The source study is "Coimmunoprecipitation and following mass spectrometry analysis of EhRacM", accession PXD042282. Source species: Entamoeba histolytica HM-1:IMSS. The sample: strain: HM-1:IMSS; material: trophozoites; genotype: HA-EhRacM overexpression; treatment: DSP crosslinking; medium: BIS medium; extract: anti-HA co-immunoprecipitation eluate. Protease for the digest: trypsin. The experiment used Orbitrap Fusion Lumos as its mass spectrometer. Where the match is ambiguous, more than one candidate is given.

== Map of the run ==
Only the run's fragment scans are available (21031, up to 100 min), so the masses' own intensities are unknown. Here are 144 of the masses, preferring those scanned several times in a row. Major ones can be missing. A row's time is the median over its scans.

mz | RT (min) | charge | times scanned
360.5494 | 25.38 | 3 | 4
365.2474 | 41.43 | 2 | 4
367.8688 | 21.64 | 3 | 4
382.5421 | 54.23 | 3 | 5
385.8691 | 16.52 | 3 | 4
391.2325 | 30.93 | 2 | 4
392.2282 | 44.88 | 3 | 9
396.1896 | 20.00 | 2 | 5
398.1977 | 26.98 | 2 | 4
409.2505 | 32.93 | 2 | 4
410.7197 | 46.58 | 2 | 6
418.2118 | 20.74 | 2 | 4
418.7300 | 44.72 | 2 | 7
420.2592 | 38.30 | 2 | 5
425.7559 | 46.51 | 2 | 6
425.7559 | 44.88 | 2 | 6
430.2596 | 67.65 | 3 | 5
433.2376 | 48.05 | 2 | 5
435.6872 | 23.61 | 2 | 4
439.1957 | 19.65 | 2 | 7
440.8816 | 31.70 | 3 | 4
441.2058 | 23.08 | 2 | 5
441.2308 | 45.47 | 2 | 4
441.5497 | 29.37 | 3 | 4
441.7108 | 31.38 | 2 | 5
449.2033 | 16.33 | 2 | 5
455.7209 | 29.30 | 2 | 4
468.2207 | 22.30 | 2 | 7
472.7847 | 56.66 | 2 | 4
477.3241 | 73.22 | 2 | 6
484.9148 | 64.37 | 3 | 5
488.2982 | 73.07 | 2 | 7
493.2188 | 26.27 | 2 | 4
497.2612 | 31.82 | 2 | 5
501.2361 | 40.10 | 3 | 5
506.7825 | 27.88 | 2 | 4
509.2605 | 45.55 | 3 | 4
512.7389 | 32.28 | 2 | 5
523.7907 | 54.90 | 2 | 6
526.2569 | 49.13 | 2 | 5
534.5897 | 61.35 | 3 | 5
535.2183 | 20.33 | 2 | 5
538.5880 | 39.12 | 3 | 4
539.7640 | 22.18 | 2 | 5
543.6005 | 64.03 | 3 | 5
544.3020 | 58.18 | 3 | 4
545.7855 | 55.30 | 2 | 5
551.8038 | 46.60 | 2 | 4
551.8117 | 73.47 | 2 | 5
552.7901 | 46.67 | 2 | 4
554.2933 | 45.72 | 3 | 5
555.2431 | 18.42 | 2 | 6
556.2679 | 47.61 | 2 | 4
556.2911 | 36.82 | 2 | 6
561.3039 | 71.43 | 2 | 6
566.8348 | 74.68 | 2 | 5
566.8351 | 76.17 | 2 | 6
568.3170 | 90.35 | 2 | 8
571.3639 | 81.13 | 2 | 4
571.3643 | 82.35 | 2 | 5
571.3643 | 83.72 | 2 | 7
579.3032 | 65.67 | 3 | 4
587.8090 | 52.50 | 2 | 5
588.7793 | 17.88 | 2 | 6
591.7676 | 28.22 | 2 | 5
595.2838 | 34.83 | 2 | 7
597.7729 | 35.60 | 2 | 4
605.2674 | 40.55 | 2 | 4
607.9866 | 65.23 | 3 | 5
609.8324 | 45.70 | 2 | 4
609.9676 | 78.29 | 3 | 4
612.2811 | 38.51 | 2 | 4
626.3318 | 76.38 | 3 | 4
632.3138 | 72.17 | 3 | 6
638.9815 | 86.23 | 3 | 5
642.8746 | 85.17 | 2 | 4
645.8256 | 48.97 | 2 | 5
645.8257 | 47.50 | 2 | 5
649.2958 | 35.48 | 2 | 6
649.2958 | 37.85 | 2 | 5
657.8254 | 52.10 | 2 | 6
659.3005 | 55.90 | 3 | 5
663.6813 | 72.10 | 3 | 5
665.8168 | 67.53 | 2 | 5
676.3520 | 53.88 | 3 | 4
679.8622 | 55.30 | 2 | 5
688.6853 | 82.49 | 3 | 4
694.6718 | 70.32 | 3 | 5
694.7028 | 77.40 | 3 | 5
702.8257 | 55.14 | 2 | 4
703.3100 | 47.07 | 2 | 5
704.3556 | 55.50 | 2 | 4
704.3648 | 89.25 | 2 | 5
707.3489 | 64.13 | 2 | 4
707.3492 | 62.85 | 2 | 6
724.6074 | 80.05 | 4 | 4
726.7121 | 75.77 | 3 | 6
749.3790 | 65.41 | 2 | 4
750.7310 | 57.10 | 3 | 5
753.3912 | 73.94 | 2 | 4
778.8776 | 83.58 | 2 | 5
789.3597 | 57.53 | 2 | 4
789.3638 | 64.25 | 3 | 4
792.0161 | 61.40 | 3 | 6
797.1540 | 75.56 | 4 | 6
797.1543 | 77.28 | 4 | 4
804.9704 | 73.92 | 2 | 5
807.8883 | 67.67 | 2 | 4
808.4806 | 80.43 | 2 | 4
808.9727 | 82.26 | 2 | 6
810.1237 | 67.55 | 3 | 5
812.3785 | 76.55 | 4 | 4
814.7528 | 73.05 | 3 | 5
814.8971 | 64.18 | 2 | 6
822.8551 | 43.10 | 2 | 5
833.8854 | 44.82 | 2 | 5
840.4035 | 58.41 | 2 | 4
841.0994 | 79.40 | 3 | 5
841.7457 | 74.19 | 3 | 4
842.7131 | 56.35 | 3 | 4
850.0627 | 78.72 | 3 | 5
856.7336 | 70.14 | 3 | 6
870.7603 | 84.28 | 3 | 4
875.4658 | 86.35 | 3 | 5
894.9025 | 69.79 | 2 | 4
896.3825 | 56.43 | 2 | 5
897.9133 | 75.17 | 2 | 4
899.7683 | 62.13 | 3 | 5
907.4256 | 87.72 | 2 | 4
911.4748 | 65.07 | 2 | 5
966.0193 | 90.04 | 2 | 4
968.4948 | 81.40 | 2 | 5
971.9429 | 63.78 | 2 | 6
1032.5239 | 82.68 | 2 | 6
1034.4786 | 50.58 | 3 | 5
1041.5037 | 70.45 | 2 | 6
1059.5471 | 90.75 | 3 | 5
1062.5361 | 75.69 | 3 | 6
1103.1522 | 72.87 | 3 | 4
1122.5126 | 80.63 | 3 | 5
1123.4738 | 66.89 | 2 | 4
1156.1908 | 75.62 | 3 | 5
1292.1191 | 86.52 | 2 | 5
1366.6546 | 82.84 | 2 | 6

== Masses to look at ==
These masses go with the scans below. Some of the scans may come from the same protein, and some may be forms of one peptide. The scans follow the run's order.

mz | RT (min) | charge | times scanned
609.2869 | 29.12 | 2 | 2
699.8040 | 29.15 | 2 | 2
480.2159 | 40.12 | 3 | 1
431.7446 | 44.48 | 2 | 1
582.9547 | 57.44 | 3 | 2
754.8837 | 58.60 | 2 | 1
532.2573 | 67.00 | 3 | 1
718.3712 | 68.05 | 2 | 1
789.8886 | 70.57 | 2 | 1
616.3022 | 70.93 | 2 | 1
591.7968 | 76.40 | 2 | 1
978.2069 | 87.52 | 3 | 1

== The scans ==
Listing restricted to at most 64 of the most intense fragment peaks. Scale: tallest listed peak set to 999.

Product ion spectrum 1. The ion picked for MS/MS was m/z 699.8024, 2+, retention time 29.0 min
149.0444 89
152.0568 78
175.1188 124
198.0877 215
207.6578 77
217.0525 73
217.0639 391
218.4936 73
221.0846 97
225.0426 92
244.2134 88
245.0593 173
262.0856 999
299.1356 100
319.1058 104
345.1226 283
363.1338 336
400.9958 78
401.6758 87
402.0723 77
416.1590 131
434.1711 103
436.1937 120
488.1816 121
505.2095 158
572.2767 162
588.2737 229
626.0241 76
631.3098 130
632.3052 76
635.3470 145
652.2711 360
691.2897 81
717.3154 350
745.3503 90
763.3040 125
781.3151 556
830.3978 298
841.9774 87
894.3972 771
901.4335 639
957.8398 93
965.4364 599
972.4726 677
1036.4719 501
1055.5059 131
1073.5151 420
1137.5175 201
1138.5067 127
Interpreted peaks:
mz,ion
262.09,b(2)
894.40,y(7)
972.47,y(9)-CH4SO
901.43,y(8)-CH4SO
965.44,y(8)
781.32,y(6)
1036.47,y(9)
1073.52,y(10)-CH4SO
652.27,y(5)
717.32,y(6)-CH4SO
363.13,b(3)
830.40,y(7)-CH4SO
345.12,b(3)-H2O
588.27,y(5)-CH4SO
198.09,b(2)-CH4SO
1137.52,y(10)
245.06,b(2)-NH3
505.21,b(5)
416.16,b(4)-H2O
763.30,y(6)-H2O
175.12,y(1)
488.18,b(5)-NH3
436.19,y(3)
434.17,b(4)
299.14,b(3)-CH4SO
691.29,precursor-NH3^2
Assignment: M[+15.9949]NTAALESEM[+15.9949]NR
Estimated probability: 99%

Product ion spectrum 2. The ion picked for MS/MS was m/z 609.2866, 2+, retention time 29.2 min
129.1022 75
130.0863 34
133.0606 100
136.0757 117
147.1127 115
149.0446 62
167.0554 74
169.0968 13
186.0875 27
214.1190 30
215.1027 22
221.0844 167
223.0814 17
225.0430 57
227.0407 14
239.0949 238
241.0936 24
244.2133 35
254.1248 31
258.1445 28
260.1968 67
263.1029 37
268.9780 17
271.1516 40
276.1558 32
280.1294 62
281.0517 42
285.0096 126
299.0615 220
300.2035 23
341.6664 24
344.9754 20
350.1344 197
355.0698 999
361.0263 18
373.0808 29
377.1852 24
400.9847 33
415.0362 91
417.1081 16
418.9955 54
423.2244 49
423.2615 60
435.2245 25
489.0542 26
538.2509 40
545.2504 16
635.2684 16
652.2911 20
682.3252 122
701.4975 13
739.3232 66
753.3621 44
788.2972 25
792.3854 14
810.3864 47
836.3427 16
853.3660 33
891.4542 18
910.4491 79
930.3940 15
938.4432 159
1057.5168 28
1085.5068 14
Interpreted peaks:
mz,ion
938.44,b(10)
682.33,b(7)
133.06,y(1)
910.45,a(10)
280.13,y(2)
810.39,b(9)
753.36,b(8)
271.15,b(2)
263.10,y(2)-NH3
254.12,b(2)-NH3
1057.52,a(11)
377.19,b(8)^2
341.67,b(7)^2
930.39,y(10)-NH3
1085.51,b(11)
Assignment: NRPAGADAGQFN
Estimated probability: 99%

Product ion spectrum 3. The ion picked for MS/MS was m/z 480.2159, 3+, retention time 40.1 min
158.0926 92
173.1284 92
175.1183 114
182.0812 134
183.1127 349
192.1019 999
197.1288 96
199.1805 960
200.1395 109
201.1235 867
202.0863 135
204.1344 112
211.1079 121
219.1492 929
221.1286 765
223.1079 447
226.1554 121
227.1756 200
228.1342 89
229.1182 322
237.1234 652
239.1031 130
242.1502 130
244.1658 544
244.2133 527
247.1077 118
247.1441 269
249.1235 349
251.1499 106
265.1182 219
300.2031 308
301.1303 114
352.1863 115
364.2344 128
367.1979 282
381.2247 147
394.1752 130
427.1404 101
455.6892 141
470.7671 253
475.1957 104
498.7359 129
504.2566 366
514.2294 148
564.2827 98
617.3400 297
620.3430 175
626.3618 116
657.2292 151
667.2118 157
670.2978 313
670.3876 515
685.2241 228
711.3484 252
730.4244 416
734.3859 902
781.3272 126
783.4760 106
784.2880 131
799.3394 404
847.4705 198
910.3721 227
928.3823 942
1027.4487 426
Interpreted peaks:
mz,ion
928.38,y(7)
237.12,a(2)
244.17,y(2)
1027.45,y(8)
799.34,y(6)
670.30,y(5)
910.37,y(7)-H2O
265.12,b(2)
514.23,y(8)^2
381.22,y(3)
455.69,y(7)-H2O^2
394.18,b(3)-H2O
781.33,y(6)-H2O
226.16,y(2)-H2O
247.11,b(2)-H2O
427.14,internal-C[+57.0215]EH
Assignment: YTFVEEC[+57.0215]EHPK
Estimated probability: 99%

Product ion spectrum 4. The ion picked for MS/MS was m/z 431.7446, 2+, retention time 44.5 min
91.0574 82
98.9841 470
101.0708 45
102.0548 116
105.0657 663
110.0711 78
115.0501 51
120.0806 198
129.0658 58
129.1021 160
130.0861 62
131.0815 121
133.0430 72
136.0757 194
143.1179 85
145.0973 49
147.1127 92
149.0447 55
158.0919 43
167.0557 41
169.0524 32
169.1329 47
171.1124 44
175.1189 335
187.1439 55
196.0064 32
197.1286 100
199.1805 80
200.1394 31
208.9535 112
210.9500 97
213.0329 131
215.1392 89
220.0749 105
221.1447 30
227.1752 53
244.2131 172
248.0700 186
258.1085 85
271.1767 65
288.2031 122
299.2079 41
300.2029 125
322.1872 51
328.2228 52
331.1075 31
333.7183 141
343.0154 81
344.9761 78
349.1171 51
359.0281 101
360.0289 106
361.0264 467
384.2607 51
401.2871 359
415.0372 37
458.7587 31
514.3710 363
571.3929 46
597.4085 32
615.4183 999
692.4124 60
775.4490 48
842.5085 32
Interpreted peaks:
mz,ion
615.42,y(5)
514.37,y(4)
401.29,y(3)
175.12,y(1)
248.07,b(2)
288.20,y(2)
220.07,a(2)
133.04,Imm-C(cam)
271.18,y(2)-NH3
328.22,internal-TIL
384.26,y(3)-NH3
349.12,b(3)
775.45,y(6)
158.09,y(1)-NH3
299.21,y(5)-H2O^2
597.41,y(5)-H2O
331.11,b(3)-H2O
Assignment: SC[+57.0215]TILIR
Estimated probability: 99%

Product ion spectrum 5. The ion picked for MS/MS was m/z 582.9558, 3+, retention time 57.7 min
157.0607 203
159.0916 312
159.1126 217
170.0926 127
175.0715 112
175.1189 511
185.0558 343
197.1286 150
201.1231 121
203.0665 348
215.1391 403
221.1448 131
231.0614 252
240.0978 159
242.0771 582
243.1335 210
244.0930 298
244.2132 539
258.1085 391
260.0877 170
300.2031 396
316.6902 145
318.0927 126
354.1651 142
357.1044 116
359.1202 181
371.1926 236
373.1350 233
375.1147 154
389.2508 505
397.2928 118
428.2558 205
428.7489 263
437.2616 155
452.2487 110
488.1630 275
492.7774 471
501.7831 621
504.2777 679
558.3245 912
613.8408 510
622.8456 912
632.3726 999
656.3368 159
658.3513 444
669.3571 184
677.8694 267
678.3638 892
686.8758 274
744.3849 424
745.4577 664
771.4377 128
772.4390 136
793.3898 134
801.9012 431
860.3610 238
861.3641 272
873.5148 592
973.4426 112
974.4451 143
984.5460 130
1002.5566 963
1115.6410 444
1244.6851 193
Interpreted peaks:
mz,ion
632.37,y(5)
1002.56,y(8)
558.32,y(9)^2
622.85,y(10)^2
678.36,y(11)-NH3^2
504.28,y(4)
745.46,y(6)
501.78,y(8)^2
873.51,y(7)
242.08,b(3)-H2O
175.12,y(1)
613.84,y(10)-H2O^2
389.25,y(3)
492.78,y(8)-H2O^2
1115.64,y(9)
801.90,y(13)^2
744.38,y(12)^2
215.14,internal-TI
258.11,internal-QE
203.07,internal-SD
185.06,internal-SD-H2O
244.09,internal-DQ
488.16,internal-DDQE
686.88,y(11)^2
677.87,y(11)-H2O^2
428.75,y(7)-NH3^2
231.06,internal-DD
371.19,internal-QEI
373.14,internal-DQE
243.13,internal-EI
428.26,y(7)-H2O^2
1244.69,y(10)
359.12,internal-DDQ
260.09,b(3)
240.10,internal-QE-H2O
437.26,y(7)^2
375.11,b(4)
197.13,internal-TI-H2O
316.69,y(5)^2
793.39,y(13)-NH3^2
984.55,y(8)-H2O
318.09,internal-SDD
357.10,b(4)-H2O
175.07,internal-SD-CO
Assignment: GSDDQEIEQIKDTIR
Estimated probability: 99%

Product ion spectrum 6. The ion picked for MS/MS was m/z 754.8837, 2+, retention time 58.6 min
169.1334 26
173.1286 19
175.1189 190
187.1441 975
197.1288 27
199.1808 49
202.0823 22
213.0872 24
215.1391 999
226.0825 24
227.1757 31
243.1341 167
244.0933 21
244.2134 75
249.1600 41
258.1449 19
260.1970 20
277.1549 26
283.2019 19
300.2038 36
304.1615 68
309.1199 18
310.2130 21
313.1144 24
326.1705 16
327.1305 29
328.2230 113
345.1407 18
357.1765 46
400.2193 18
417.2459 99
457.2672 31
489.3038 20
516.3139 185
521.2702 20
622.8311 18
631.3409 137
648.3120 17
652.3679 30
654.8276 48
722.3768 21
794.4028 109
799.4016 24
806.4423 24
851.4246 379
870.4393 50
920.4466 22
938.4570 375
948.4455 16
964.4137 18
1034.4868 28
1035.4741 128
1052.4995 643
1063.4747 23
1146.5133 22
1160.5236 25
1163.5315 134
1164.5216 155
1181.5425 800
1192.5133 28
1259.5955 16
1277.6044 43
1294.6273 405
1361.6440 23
Interpreted peaks:
mz,ion
215.14,b(2)
187.14,a(2)
1181.54,y(10)
1052.50,y(9)
1294.63,y(11)
851.42,y(7)
938.46,y(8)
175.12,y(1)
516.31,y(4)
243.13,internal-IE
1164.52,y(10)-NH3
631.34,y(5)
1163.53,y(10)-H2O
1035.47,y(9)-NH3
328.22,b(3)
794.40,y(6)
417.25,y(3)
304.16,y(2)
199.18,internal-LI-CO
357.18,internal-IEN
1277.60,y(11)-NH3
457.27,b(4)
227.18,internal-LI
1034.49,y(9)-H2O
197.13,b(2)-H2O
226.08,internal-EN-H2O
920.45,y(8)-H2O
202.08,internal-NS
310.21,b(3)-H2O
244.09,internal-EN
400.22,y(3)-NH3
Assignment: TLIENSGYDVIER
Estimated probability: 99%

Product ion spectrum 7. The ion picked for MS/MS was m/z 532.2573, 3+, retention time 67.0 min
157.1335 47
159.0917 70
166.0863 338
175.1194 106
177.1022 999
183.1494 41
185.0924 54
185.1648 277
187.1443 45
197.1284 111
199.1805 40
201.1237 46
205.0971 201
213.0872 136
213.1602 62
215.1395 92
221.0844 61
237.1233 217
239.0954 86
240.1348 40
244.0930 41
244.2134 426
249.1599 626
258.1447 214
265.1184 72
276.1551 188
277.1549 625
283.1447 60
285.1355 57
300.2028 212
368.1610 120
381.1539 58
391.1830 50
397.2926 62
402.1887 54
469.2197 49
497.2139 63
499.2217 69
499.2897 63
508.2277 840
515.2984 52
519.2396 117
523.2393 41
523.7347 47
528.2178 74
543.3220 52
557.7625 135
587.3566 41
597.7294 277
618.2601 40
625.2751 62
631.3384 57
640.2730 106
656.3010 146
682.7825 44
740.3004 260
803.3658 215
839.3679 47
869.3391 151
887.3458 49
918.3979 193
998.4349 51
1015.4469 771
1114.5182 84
Interpreted peaks:
mz,ion
177.10,a(2)
508.23,y(8)^2
1015.45,y(8)
249.16,internal-YL-CO
277.15,internal-YL
185.16,internal-LV-CO
740.30,internal-PDFHQD
803.37,y(6)
258.14,y(2)-H2O
205.10,b(2)
918.40,y(7)
276.16,y(2)
656.30,y(5)
213.09,internal-PD
557.76,y(9)^2
368.16,b(3)
519.24,y(4)
197.13,internal-VP
1114.52,y(9)
528.22,internal-DFHQ
499.22,y(8)-H2O^2
497.21,internal-PDFH
625.28,internal-PDFHQ
213.16,internal-LV
381.15,internal-HQD
285.14,internal-FH
402.19,y(6)^2
185.09,internal-PD-CO
391.18,y(3)
244.09,internal-QD
Assignment: GFYLVPDFHQDEK
Estimated probability: 99%

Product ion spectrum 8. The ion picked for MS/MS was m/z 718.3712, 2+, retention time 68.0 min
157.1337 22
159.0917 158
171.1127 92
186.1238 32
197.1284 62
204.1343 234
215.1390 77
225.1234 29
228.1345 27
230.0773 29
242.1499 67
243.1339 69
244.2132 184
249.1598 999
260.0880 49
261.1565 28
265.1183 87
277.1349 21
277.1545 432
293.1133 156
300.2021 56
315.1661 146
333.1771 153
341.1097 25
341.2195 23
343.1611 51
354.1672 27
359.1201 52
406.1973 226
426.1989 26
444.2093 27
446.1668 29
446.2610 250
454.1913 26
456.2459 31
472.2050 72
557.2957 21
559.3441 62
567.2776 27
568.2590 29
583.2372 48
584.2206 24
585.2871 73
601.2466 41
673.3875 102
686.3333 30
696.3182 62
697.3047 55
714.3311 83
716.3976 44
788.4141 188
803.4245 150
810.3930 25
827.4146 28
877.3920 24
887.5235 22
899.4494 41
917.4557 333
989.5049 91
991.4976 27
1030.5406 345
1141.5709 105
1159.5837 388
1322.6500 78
Interpreted peaks:
mz,ion
249.16,a(2)
277.15,b(2)
1159.58,y(10)
1030.54,y(9)
917.46,y(8)
446.26,y(4)
204.13,y(2)
406.20,b(3)
788.41,y(7)
293.11,internal-YE
333.18,y(3)
315.17,y(3)-H2O
1141.57,y(10)-H2O
673.39,y(6)
265.12,internal-YE-CO
1322.65,y(11)
215.14,internal-EL-CO
472.21,internal-LEDN
243.13,internal-EL
559.34,y(5)
359.12,internal-EDN
343.16,internal-DNI
899.45,y(8)-H2O
186.12,y(2)-H2O
456.25,internal-DNIL
230.08,internal-DN
225.12,internal-EL-H2O
228.13,internal-NI
341.11,internal-EDN-H2O
877.39,b(7)
341.22,internal-NIL
Assignment: LYELEDNILEGK
Estimated probability: 99%

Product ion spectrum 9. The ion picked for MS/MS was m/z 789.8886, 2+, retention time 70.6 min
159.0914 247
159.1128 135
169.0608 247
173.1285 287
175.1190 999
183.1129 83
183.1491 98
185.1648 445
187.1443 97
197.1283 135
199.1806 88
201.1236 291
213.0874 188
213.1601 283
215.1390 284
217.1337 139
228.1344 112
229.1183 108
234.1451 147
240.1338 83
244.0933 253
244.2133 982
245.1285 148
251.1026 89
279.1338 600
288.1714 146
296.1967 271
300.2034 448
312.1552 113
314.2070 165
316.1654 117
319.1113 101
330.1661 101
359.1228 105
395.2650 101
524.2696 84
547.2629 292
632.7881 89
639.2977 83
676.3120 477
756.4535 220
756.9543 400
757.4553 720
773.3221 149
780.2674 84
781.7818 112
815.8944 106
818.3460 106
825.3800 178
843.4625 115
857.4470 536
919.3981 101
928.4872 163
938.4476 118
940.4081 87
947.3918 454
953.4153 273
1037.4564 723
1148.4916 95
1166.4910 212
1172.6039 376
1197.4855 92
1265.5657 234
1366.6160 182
Interpreted peaks:
mz,ion
1037.46,y(8)
185.16,a(2)
213.16,b(2)
296.20,b(3)-H2O
159.09,Imm-W
1265.57,y(10)
1166.49,y(9)
1366.62,y(11)
825.38,y(6)
314.21,b(3)
312.16,internal-TVE-H2O
395.27,b(4)-H2O
330.17,internal-TVE
1148.49,y(9)-H2O
940.41,y(7)
524.27,y(4)
639.30,y(5)
Assignment: VLTVEPDWDETFK
Estimated probability: 99%

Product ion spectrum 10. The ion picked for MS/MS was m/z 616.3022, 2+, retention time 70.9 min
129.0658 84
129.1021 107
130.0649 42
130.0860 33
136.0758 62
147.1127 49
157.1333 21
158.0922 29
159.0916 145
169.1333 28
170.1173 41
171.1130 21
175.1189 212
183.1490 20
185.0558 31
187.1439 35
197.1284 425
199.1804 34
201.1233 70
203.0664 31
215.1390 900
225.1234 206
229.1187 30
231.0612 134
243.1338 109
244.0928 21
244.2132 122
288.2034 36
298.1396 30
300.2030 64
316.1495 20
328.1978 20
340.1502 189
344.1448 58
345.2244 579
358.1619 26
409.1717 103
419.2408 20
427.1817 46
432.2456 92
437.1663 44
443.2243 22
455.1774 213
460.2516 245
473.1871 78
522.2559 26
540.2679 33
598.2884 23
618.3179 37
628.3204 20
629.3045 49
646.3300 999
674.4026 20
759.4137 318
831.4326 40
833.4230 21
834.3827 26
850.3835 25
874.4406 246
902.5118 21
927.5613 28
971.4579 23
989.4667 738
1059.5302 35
Interpreted peaks:
mz,ion
646.33,y(5)
215.14,a(2)
989.47,y(8)
345.22,y(3)
759.41,y(6)
874.44,y(7)
460.25,y(4)
455.18,b(4)-H2O
175.12,y(1)
225.12,b(2)-H2O
340.15,b(3)-H2O
159.09,Imm-W
231.06,internal-DD
243.13,b(2)
473.19,b(4)
201.12,internal-ID-CO
344.14,internal-IDD
629.30,y(5)-NH3
288.20,y(2)
203.07,internal-DD-CO
229.12,internal-ID
158.09,y(1)-NH3
358.16,b(3)
971.46,y(8)-H2O
443.22,y(4)-NH3
171.11,internal-GI
628.32,y(5)-H2O
328.20,y(3)-NH3
Assignment: EIDDIWDGIR
Estimated probability: 99%

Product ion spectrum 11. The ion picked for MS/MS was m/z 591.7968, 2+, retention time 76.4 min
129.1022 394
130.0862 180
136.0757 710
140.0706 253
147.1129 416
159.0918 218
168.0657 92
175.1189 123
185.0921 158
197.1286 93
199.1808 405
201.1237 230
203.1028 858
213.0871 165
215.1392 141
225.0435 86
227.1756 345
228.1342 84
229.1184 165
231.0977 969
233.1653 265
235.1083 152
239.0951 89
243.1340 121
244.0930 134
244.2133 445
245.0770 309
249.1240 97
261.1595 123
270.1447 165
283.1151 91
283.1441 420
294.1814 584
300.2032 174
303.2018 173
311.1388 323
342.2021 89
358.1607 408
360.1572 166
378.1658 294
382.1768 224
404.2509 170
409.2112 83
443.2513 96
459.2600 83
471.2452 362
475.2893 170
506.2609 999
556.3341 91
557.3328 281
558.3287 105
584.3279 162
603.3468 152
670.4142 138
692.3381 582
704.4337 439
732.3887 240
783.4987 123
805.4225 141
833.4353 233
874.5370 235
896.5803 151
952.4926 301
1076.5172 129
Interpreted peaks:
mz,ion
506.26,y(4)
231.10,b(2)
203.10,a(2)
294.18,y(2)
692.34,y(5)
147.11,y(1)
129.10,y(1)-H2O
952.49,y(7)
378.17,b(3)
159.09,Imm-W
130.09,y(1)-NH3
360.16,b(3)-H2O
213.09,b(2)-H2O
805.42,y(6)
409.21,y(3)
Assignment: TEFIWPDFK
Estimated probability: 99%

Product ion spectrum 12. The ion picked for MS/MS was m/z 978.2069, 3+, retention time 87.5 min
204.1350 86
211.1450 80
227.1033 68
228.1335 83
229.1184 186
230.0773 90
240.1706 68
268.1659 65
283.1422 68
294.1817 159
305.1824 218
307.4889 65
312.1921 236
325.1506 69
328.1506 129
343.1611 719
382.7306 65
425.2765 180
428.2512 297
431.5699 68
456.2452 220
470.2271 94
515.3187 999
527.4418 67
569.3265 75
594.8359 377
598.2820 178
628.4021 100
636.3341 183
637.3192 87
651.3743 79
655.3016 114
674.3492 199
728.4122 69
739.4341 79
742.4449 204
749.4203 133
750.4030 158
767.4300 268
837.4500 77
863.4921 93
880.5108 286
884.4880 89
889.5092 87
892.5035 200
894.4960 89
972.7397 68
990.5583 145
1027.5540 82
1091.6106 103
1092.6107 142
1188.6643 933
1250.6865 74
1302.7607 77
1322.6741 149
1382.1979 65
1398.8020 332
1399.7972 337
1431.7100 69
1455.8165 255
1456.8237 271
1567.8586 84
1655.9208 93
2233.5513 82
Interpreted peaks:
mz,ion
515.32,y(5)
1188.66,y(11)
343.16,b(3)
594.84,y(11)^2
1399.80,y(13) 13C
1398.80,y(13)
428.25,a(4)
880.51,b(8)
1456.82,y(14) 13C
767.43,b(7)
1455.82,y(14)
312.19,internal-LPT
456.25,b(4)
305.18,y(3)
742.44,y(7)
674.35,internal-PTTFNL
229.12,b(2)
636.33,b(6)-H2O
425.28,internal-LPTI
598.28,internal-PETAAQ
294.18,internal-LPT-H2O
750.40,b(7)-NH3
990.56,y(9)
749.42,b(7)-H2O
328.15,internal-PET
1091.61,y(10)
628.40,y(6)
470.23,internal-PETAA
230.08,internal-DN
889.51,y(8)
637.32,b(6)-NH3
204.14,y(2)
228.13,internal-NL
211.15,internal-LP
651.37,y(12)^2
739.43,a(7)
728.41,y(14)^2
325.15,b(3)-H2O
227.10,internal-PE
283.14,internal-QGP
268.17,internal-GPL
Assignment: IDNLPTILPETAAQGPLPTTFNLPLTGK
Estimated probability: 99%

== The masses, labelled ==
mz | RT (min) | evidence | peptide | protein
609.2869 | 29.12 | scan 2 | NRPAGADAGQFN | Chaperonin-containing TCP-1, zeta subunit, putative (C4LVW6)
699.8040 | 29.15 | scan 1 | M[+15.9949]NTAALESEM[+15.9949]NR | Uncharacterized protein (C4M5A6)
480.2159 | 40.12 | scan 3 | YTFVEEC[+57.0215]EHPK | Chaperonin-containing TCP-1, zeta subunit, putative (C4LVW6)
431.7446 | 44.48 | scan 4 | SC[+57.0215]TILIR | Chaperonin-containing TCP-1, zeta subunit, putative (C4LVW6)
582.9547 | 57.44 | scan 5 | GSDDQEIEQIKDTIR | Chaperonin-containing TCP-1, zeta subunit, putative (C4LVW6)
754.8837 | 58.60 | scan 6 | TLIENSGYDVIER | Chaperonin-containing TCP-1, zeta subunit, putative (C4LVW6)
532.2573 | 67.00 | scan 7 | GFYLVPDFHQDEK | C2 domain-containing protein (C4M3U4)
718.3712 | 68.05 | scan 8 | LYELEDNILEGK | Chaperonin-containing TCP-1, zeta subunit, putative (C4LVW6)
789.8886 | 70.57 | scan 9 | VLTVEPDWDETFK | C2 domain-containing protein (C4M3U4)
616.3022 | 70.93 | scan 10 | EIDDIWDGIR | Chaperonin-containing TCP-1, zeta subunit, putative (C4LVW6)
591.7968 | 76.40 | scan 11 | TEFIWPDFK | C2 domain-containing protein (C4M3U4)
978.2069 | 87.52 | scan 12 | IDNLPTILPETAAQGPLPTTFNLPLTGK | Uncharacterized protein (C4M5A6)

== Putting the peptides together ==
- Scans 1 and 12: 2 peptides of Uncharacterized protein (EHI_081380, C4M5A6). These scans cover residues 59-70 and 358-385 of its 406 residues.
- Scans 2, 3, 4, 5, 6, 8 and 10: 7 peptides of Chaperonin-containing TCP-1, zeta subunit, putative (EHI_125800, C4LVW6). These scans cover residues 363-395, 453-477, 490-499 and 529-540 of its 540 residues.
- Scans 7, 9 and 11: 3 peptides of C2 domain-containing protein (EHI_163640, C4M3U4). These scans cover residues 40-52, 227-239 and 373-381 of its 431 residues.